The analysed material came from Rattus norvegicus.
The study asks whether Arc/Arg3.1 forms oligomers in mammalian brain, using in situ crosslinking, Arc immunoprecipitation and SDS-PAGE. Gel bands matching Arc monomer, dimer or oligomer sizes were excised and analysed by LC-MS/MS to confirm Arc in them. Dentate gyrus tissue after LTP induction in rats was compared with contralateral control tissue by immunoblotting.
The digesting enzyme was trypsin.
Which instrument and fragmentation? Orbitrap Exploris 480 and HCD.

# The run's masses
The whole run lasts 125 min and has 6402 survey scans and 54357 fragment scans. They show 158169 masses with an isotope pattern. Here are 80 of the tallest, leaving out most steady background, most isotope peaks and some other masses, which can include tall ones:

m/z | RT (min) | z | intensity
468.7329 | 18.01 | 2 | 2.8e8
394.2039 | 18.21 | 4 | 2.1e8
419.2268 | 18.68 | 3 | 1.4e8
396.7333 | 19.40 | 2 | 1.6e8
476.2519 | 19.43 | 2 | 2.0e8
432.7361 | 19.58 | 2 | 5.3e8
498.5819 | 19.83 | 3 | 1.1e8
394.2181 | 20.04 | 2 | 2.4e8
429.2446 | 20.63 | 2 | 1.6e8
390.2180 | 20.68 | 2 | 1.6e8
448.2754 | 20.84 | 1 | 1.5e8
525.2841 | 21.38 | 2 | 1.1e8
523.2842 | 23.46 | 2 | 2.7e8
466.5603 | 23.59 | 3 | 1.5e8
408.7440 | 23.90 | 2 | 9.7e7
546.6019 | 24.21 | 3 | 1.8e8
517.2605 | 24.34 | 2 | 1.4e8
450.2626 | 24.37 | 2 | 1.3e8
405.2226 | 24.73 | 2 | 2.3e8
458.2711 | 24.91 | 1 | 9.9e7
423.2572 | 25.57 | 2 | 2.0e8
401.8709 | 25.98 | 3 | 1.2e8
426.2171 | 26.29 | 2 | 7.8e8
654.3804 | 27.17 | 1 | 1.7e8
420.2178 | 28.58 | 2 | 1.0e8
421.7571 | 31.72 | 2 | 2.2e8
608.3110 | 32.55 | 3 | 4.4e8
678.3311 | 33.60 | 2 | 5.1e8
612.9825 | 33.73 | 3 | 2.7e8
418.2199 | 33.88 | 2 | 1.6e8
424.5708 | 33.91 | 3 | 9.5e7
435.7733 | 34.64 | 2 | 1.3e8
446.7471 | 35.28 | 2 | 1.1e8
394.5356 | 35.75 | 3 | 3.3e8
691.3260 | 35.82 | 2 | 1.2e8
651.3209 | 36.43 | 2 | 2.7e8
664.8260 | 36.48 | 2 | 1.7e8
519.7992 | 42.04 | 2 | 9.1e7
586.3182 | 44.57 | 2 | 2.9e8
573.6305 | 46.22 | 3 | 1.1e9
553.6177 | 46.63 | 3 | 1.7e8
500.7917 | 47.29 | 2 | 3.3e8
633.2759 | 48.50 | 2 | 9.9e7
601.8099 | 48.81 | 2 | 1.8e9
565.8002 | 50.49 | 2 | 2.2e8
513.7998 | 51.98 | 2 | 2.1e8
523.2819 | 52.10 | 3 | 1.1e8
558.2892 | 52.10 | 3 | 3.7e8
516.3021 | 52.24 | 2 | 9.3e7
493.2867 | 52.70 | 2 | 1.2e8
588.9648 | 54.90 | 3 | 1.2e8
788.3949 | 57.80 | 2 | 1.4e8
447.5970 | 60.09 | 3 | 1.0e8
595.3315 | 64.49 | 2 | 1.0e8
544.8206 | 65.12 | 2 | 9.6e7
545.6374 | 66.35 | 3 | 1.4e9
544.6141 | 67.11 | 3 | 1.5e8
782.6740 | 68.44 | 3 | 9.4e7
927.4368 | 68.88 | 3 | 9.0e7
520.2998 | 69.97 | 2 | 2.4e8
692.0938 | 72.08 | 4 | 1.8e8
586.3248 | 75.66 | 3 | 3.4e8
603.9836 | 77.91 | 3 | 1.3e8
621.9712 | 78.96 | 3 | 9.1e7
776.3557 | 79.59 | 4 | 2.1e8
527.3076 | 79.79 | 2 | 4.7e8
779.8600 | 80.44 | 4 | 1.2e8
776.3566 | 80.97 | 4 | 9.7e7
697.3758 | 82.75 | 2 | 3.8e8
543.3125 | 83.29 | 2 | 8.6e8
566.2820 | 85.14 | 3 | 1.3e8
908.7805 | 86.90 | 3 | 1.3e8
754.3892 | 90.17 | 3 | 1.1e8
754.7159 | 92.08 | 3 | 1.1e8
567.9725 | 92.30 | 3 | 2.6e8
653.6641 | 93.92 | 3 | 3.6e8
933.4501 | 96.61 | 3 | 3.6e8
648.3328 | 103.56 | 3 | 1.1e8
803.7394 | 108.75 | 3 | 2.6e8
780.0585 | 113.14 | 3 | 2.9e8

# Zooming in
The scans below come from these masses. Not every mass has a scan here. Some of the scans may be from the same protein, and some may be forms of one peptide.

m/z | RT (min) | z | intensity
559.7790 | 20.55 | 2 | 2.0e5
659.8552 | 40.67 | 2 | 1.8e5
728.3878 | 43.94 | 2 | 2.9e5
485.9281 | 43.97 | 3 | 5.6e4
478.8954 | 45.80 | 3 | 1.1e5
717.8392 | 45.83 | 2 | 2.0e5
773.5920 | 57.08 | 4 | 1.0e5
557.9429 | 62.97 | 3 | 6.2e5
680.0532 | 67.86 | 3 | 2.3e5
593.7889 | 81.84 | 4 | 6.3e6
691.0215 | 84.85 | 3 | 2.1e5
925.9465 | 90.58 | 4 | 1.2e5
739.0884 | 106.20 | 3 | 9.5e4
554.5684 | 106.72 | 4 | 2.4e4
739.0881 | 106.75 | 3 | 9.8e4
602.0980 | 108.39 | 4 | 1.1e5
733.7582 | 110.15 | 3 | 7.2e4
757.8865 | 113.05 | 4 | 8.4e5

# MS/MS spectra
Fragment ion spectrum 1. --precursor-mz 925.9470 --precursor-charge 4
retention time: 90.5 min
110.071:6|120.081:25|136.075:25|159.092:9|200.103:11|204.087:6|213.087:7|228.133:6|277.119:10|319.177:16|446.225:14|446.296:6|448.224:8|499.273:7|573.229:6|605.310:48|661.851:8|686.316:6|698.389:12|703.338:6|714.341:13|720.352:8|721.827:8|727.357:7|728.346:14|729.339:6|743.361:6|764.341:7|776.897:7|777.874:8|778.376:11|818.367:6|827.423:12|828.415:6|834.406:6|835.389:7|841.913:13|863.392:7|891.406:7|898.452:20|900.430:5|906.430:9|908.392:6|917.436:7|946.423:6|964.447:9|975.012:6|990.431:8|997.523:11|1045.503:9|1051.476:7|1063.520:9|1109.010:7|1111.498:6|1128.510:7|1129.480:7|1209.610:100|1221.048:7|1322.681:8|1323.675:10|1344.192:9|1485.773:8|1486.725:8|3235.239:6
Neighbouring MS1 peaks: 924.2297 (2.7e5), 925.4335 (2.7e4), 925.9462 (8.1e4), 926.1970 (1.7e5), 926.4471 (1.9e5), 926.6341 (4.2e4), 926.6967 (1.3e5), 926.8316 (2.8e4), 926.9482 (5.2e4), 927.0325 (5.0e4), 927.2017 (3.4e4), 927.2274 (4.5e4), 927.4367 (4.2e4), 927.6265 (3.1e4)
ID: AGAFENLDVVFM[Oxidation]AHPSQENAAYLPDVAEHDVTVK
Estimated confidence: 90%
From: Xaa-Arg dipeptidase (Pm20d2, D4AAB5)
Interpreted peaks:
110.071	H immonium
120.081	F immonium
136.075	Y immonium
200.103	b3
213.087	internal PD
228.133	internal NL
277.119	internal FE
446.296	y4
499.273	y9(2+)
573.229	b6-NH3
605.310	y11(2+)
661.851	y12(2+)
686.316	b7-NH3
698.389	y6
703.338	b7
728.346	y20(3+)
818.367	b8
827.423	y7
898.452	y8
917.436	b9
997.523	y9
1209.610	y11
1322.681	y12
1323.675	y12 isotope
1485.773	y13

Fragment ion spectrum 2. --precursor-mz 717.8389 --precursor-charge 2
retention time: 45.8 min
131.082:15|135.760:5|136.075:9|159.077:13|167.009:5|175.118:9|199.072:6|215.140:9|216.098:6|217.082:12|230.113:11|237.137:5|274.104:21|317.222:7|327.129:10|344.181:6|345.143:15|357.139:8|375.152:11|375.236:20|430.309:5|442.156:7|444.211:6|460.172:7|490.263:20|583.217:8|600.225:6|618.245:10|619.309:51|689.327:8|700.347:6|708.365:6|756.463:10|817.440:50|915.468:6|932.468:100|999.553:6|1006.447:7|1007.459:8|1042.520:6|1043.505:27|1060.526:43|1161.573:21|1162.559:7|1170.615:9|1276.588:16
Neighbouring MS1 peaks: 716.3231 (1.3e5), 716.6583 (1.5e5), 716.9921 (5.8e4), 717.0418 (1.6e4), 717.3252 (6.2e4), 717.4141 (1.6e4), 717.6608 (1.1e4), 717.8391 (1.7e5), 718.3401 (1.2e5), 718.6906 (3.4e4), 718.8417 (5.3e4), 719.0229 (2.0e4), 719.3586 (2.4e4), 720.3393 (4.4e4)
ID: SADTQDVVEDSLR
Estimated confidence: 99%
From: Thioredoxin-related transmembrane protein 4 (Tmx4, G3V912)
Interpreted peaks:
131.082	a2
159.077	b2
175.118	y1
199.072	internal DT-H2O
217.082	internal DT
230.113	internal TQ
274.104	b3
327.129	internal DTQ-H2O
345.143	internal DTQ
357.139	b4-H2O
375.152	b4
375.236	y3
444.211	internal TQDV
490.263	y4
600.225	b6-H2O
618.245	b6
619.309	y5
817.440	y7
932.468	y8
1042.520	y9-H2O
1043.505	y9-NH3
1060.526	y9
1161.573	y10
1276.588	y11

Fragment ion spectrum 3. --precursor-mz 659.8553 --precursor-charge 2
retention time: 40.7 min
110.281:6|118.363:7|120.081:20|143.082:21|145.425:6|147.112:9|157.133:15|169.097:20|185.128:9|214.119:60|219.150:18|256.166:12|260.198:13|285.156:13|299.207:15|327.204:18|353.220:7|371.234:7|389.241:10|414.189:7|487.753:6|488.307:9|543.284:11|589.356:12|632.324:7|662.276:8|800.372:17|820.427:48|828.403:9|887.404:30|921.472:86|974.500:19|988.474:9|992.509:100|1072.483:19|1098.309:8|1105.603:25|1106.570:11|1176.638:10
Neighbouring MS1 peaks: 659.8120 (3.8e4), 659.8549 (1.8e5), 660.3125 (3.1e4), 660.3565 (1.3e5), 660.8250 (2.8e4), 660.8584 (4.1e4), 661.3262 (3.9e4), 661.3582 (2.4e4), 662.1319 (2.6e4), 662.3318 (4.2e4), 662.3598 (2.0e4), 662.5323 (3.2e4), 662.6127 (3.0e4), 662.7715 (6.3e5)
ID: AAALATGC[Propionamide]TVEIK
Estimated confidence: 75%
From: Xaa-Arg dipeptidase (Pm20d2, D4AAB5), if the peptide is right
Interpreted peaks:
143.082	b2
147.112	y1
157.133	internal AL-CO
185.128	internal AL
214.119	b3
256.166	internal AAL
260.198	y2
299.207	a4
327.204	b4
371.234	y3-H2O
389.241	y3
487.753	y9-H2O(2+)
488.307	y4
589.356	y5
820.427	y7
921.472	y8
974.500	y9-H2O
992.509	y9
1105.603	y10
1176.638	y11

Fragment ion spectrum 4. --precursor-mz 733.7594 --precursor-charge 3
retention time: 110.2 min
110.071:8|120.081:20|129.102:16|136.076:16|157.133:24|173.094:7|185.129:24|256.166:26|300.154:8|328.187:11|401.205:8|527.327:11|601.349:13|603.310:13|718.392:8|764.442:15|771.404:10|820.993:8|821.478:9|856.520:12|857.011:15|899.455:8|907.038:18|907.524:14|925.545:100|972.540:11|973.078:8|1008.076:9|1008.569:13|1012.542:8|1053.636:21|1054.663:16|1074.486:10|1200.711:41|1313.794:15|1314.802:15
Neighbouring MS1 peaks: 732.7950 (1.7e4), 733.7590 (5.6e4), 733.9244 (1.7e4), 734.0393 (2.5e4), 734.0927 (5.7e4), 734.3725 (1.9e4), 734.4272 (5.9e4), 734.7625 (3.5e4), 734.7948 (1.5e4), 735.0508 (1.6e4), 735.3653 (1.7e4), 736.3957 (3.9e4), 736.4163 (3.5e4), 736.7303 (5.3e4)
ID: ALAMTALDVIFKPQLLEGIR
Estimated confidence: 99%
From: Xaa-Arg dipeptidase (Pm20d2, D4AAB5)
Interpreted peaks:
120.081	F immonium
157.133	a2
173.094	internal TA
185.129	b2
256.166	b3
300.154	internal ALD
328.187	internal LDV
401.205	internal TALD
527.327	y9(2+)
764.442	y13(2+)
820.993	y14(2+)
856.520	y15(2+)
907.038	y16(2+)
907.524	y8-H2O
925.545	y8
972.540	y17(2+)
1008.076	y18(2+)
1053.636	y9
1200.711	y10
1313.794	y11
1314.802	y11 isotope

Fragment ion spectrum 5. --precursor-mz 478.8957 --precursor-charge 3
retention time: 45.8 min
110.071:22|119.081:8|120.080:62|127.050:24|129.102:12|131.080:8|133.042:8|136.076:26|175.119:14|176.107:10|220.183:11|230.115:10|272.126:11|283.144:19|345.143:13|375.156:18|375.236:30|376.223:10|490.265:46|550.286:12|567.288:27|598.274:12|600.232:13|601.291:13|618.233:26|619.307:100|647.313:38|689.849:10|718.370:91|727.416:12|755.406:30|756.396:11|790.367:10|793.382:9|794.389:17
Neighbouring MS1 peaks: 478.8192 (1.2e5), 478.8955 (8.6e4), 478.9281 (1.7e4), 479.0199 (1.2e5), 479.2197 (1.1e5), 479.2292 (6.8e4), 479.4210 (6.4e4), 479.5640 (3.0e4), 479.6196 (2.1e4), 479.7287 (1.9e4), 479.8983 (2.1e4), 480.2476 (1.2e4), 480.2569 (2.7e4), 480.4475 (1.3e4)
The same neutral mass as scan 2, at another charge and at about the same time. The peaks in common include that scan's b4, b6, y1, y3, y4 and y5.
ID: SADTQDVVEDSLR
Estimated confidence: 99%
From: Thioredoxin-related transmembrane protein 4 (Tmx4, G3V912)
Interpreted peaks:
131.080	a2
175.119	y1
230.115	internal TQ
345.143	internal DTQ
375.156	b4
375.236	y3
490.265	y4
600.232	b6-H2O
601.291	y5-H2O
618.233	b6
619.307	y5
718.370	y6

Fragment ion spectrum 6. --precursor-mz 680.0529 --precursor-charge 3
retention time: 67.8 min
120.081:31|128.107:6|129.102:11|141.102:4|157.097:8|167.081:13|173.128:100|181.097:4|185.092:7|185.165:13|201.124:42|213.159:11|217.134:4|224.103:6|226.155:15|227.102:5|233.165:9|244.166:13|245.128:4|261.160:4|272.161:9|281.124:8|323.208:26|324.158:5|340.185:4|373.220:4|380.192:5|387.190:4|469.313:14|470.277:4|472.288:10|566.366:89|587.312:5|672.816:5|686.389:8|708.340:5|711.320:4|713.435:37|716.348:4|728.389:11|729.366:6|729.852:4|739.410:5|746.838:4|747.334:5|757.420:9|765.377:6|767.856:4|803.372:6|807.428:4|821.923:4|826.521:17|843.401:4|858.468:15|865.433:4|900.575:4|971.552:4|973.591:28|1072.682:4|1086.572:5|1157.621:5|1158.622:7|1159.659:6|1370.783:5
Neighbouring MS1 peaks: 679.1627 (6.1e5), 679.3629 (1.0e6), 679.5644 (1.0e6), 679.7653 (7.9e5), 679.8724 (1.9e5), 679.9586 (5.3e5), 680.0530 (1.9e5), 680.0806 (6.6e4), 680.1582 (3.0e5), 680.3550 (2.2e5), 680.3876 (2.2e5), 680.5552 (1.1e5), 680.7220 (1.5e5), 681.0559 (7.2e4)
ID: VIVLGTPAEEEGGGKIDLIK
Estimated confidence: 60%
From: Xaa-Arg dipeptidase (Pm20d2, D4AAB5), if the peptide is right
Interpreted peaks:
129.102	y1-H2O
185.165	a2
213.159	b2
728.389	y14(2+)
807.428	y16(2+)
1158.622	y11

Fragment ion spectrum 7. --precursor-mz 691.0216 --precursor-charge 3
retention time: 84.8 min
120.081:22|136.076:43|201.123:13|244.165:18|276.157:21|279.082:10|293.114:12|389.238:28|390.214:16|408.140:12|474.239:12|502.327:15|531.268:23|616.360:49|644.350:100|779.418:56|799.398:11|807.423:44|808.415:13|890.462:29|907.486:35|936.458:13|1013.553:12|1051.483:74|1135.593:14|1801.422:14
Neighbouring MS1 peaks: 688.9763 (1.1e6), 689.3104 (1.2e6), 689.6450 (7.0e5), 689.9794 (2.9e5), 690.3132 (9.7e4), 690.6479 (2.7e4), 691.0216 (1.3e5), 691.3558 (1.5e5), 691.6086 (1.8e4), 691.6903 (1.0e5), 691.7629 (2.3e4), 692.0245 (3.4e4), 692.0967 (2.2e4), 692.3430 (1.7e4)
ID: YRGPGIYEDLQNYILEK
Estimated confidence: 99%
From: Thioredoxin-related transmembrane protein 4 (Tmx4, G3V912)
Interpreted peaks:
136.076	Y immonium
276.157	y2
293.114	internal YE
389.238	y3
390.214	y6(2+)
408.140	internal YED
474.239	b4
502.327	y4
531.268	b5
644.350	b6
779.418	y6
799.398	y13(2+)
807.423	b7
890.462	y7-NH3
907.486	y7
936.458	b8
1051.483	b9
1135.593	y9

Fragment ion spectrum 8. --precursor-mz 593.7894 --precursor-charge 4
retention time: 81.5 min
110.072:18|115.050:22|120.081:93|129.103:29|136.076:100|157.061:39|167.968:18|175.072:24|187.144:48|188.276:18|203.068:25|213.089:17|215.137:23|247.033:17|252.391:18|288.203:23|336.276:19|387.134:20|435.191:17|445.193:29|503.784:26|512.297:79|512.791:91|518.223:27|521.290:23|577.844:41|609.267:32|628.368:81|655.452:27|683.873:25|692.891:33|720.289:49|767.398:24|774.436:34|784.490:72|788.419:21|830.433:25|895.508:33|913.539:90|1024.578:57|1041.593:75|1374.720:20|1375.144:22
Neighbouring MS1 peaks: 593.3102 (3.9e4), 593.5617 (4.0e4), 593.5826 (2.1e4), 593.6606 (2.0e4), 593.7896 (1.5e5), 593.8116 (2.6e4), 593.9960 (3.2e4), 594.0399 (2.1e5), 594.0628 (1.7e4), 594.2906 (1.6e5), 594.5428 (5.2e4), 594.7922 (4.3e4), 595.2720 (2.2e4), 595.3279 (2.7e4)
ID: not identified

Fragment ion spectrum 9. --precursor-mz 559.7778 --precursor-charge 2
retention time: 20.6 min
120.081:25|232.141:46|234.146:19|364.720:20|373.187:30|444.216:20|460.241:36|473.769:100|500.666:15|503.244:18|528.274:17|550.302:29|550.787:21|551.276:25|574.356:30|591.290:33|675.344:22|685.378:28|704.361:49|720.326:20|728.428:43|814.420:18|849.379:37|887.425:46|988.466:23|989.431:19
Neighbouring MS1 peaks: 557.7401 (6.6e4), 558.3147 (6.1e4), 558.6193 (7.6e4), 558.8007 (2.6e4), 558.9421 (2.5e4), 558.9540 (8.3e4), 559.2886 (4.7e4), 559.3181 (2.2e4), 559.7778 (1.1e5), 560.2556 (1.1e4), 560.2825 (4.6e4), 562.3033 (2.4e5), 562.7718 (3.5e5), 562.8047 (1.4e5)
ID: LRERGC[Carbamidomethyl]DGR
Estimated confidence: 80%
From: Granule associated Rac and RHOG effector 1 (Garre1, A0ABK0M298), if the peptide is right
Interpreted peaks:
232.141	y2
444.216	b7(2+)
503.244	y8(2+)
550.787	precursor-H2O(2+)
551.276	precursor-NH3(2+)
720.326	y6
849.379	y7
887.425	b7
988.466	y8-NH3

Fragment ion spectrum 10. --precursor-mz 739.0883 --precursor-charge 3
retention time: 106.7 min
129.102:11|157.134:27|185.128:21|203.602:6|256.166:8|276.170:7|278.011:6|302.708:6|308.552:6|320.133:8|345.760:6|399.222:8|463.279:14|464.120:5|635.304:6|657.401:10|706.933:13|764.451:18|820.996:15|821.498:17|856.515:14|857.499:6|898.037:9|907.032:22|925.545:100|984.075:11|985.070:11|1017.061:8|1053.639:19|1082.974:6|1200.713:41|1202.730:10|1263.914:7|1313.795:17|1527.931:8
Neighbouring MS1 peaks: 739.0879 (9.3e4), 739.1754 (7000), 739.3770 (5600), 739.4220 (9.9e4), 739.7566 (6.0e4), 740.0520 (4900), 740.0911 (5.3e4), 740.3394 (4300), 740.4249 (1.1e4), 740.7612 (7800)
Relative to scan 4, this peptide measures about 15.99 Da heavier. Recurring here: scan 4's y8, y9, y10, y11, y13(2+), y14(2+), y15(2+) and y16(2+).
ID: ALAM[Oxidation]TALDVIFKPQLLEGIR
Estimated confidence: 99%
From: Xaa-Arg dipeptidase (Pm20d2, D4AAB5)
Interpreted peaks:
157.134	a2
185.128	b2
256.166	b3
276.170	internal FK
399.222	internal ALDV
463.279	y8(2+)
657.401	y11(2+)
706.933	y12(2+)
764.451	y13(2+)
820.996	y14(2+)
821.498	y14(2+) isotope
856.515	y15(2+)
898.037	y16-H2O(2+)
907.032	y16(2+)
925.545	y8
1053.639	y9
1200.713	y10
1313.795	y11

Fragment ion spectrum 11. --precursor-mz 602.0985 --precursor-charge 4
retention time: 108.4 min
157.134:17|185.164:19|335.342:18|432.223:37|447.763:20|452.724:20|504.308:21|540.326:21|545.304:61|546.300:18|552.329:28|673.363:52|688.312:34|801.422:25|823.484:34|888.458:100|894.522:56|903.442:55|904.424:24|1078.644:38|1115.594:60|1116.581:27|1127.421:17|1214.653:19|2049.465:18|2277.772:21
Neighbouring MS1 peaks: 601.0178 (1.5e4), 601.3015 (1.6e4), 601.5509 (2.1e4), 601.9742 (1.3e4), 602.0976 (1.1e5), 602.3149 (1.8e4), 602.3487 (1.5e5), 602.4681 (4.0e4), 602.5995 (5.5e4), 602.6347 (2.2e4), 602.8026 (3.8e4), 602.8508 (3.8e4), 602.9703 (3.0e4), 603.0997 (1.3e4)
ID: GRLPQLSAAIALVGGISQQLQER
Estimated confidence: 99%
From: Tripartite motif-containing protein 3 (Trim3, O70277)
Interpreted peaks:
432.223	y3
447.763	b9(2+)
504.308	b10(2+)
545.304	y4
552.329	b5
673.363	y5
801.422	y6
823.484	b8
888.458	y7
894.522	b9
1078.644	b11
1115.594	y10
1214.653	y11

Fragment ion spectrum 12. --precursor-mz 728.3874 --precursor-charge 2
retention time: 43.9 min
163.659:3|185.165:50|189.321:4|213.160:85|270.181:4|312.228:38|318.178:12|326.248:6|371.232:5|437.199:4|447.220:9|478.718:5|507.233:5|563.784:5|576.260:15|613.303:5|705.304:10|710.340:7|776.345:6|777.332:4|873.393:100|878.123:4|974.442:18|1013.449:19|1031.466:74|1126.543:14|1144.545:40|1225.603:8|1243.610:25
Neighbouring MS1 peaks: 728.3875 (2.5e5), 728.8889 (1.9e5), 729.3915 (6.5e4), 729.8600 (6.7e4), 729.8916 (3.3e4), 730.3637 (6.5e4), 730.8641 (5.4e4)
ID: VIVLGTPAEEEGGGK
Estimated confidence: 99%
From: Xaa-Arg dipeptidase (Pm20d2, D4AAB5)
Interpreted peaks:
185.165	a2
213.160	b2
270.181	internal VLG
312.228	b3
318.178	y4
371.232	internal VLGT
437.199	y9(2+)
447.220	y5
478.718	y10-H2O(2+)
507.233	y11-H2O(2+)
576.260	y6
613.303	y13-H2O(2+)
705.304	y7
776.345	y8
873.393	y9
974.442	y10
1013.449	y11-H2O
1031.466	y11
1126.543	y12-H2O
1144.545	y12
1225.603	y13-H2O
1243.610	y13

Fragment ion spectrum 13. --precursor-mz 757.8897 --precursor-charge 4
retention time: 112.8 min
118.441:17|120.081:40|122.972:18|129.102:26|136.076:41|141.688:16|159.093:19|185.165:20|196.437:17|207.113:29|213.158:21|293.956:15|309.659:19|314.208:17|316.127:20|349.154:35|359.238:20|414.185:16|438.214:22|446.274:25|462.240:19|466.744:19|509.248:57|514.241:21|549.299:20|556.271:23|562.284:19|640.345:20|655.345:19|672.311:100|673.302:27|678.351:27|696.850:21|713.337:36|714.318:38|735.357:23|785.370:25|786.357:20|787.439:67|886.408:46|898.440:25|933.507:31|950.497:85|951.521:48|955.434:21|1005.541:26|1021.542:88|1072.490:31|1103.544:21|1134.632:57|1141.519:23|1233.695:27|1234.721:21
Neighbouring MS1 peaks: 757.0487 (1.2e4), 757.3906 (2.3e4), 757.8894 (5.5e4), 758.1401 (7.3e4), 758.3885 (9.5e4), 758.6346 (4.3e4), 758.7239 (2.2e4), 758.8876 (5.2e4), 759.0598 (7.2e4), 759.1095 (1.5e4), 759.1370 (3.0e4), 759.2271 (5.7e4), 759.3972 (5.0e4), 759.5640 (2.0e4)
ID: ASHAAAYPWEGVNALDAAVLAYNNLSALR
Estimated confidence: 90%
From: Xaa-Arg dipeptidase (Pm20d2, D4AAB5)
Interpreted peaks:
136.076	Y immonium
159.093	W immonium
185.165	internal VL-CO
213.158	internal VL
316.127	internal WE
349.154	internal AYN
359.238	y3
438.214	b5
446.274	y4
466.744	y8-H2O(2+)
509.248	b6
672.311	b7
713.337	b14(2+)
787.439	y7
898.440	b18(2+)
950.497	y8
955.434	b9
1021.542	y9
1134.632	y10
1141.519	b11
1233.695	y11

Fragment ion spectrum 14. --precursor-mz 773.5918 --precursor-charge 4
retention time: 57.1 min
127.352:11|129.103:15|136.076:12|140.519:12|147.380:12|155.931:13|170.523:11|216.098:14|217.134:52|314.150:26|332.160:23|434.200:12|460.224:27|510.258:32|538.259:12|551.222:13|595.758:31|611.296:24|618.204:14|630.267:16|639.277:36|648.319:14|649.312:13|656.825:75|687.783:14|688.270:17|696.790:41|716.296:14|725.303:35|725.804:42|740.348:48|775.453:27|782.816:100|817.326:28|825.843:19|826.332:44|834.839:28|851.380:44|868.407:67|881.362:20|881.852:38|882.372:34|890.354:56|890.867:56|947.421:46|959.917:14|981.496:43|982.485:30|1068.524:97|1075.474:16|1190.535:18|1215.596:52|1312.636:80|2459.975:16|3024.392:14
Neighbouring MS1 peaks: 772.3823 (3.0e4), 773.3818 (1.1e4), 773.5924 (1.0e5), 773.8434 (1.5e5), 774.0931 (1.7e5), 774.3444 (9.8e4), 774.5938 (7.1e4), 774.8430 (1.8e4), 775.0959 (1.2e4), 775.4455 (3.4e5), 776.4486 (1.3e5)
ID: unassigned

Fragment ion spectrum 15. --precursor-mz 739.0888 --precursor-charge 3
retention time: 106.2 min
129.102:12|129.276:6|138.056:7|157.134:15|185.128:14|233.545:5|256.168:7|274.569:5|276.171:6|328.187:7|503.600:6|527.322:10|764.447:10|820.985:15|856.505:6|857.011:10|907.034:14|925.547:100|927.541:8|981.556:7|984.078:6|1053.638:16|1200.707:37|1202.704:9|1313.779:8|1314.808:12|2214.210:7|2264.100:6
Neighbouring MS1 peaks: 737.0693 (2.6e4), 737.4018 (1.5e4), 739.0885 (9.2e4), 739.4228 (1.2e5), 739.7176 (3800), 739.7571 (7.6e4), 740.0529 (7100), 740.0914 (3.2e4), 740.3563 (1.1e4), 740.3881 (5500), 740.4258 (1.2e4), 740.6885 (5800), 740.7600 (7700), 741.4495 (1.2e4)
The same precursor as scan 10. Shared peaks include that scan's y8, y9, y10, y11, y13(2+), y14(2+), y15(2+) and y16(2+).
ID: ALAM[Oxidation]TALDVIFKPQLLEGIR
Estimated confidence: 99%
From: Xaa-Arg dipeptidase (Pm20d2, D4AAB5)
Interpreted peaks:
157.134	a2
185.128	b2
256.168	b3
276.171	internal FK
328.187	internal LDV
527.322	y9(2+)
764.447	y13(2+)
820.985	y14(2+)
856.505	y15(2+)
857.011	y15(2+) isotope
907.034	y16(2+)
925.547	y8
1053.638	y9
1200.707	y10
1313.779	y11

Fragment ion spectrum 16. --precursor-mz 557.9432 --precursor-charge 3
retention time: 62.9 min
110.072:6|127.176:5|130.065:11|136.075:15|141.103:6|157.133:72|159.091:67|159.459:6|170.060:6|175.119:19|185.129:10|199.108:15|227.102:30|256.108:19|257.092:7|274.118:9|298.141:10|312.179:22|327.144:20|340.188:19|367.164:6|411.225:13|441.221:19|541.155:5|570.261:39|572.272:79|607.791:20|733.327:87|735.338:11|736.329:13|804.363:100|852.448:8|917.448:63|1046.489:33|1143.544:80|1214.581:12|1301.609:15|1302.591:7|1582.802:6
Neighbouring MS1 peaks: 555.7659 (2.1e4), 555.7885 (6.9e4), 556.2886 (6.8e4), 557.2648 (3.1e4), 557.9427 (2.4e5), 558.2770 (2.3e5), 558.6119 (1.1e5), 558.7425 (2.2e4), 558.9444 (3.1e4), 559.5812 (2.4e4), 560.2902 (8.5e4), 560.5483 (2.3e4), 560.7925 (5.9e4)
ID: AIWSAPELAYEEHR
Estimated confidence: 99%
From: Xaa-Arg dipeptidase (Pm20d2, D4AAB5)
Interpreted peaks:
110.072	H immonium
136.075	Y immonium
157.133	a2
159.091	W immonium
175.119	y1
185.129	b2
199.108	internal PE-CO
227.102	internal PE
256.108	internal WS-H2O
274.118	internal WS
298.141	internal APE
312.179	y2
340.188	internal PEL
367.164	y5(2+)
411.225	internal APEL
441.221	y3
570.261	y4
572.272	y9(2+)
607.791	y10(2+)
733.327	y5
735.338	y12-H2O(2+)
804.363	y6
917.448	y7
1046.489	y8
1143.544	y9
1214.581	y10
1301.609	y11

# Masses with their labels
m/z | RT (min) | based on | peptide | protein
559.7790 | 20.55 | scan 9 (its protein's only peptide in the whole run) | LRERGC[Carbamidomethyl]DGR (uncertain) | Garre1, if the peptide is right (rests on one peptide)
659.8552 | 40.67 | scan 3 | AAALATGC[Propionamide]TVEIK (uncertain) | Pm20d2, if the peptide is right
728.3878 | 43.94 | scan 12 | VIVLGTPAEEEGGGK | Pm20d2
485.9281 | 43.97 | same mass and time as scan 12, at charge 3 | VIVLGTPAEEEGGGK | Pm20d2
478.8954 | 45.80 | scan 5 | SADTQDVVEDSLR | Tmx4
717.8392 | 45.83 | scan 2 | SADTQDVVEDSLR | Tmx4
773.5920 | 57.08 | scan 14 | unknown | -
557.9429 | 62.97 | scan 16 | AIWSAPELAYEEHR | Pm20d2
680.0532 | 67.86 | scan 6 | VIVLGTPAEEEGGGKIDLIK (uncertain) | Pm20d2, if the peptide is right
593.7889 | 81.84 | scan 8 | unknown | -
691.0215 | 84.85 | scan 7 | YRGPGIYEDLQNYILEK | Tmx4
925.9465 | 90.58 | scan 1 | AGAFENLDVVFM[Oxidation]AHPSQENAAYLPDVAEHDVTVK | Pm20d2
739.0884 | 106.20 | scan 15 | ALAM[Oxidation]TALDVIFKPQLLEGIR | Pm20d2
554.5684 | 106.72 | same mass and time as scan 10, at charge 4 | ALAM[Oxidation]TALDVIFKPQLLEGIR | Pm20d2
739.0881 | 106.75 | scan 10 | ALAM[Oxidation]TALDVIFKPQLLEGIR | Pm20d2
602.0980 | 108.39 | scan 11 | GRLPQLSAAIALVGGISQQLQER | Trim3
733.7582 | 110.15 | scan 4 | ALAMTALDVIFKPQLLEGIR | Pm20d2
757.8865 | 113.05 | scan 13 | ASHAAAYPWEGVNALDAAVLAYNNLSALR | Pm20d2

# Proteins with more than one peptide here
- Scans 1, 4, 10, 12, 13, 15 and 16: 5 peptides of Xaa-Arg dipeptidase (Pm20d2, D4AAB5). These scans cover residues 43-56, 151-165, 171-204, 209-237 and 395-414 of its 431 residues. Scans 3 and 6 may belong here too.
- Scans 2, 5 and 7: 2 peptides of Thioredoxin-related transmembrane protein 4 (Tmx4, G3V912). These scans cover residues 120-136 and 314-326 of its 336 residues.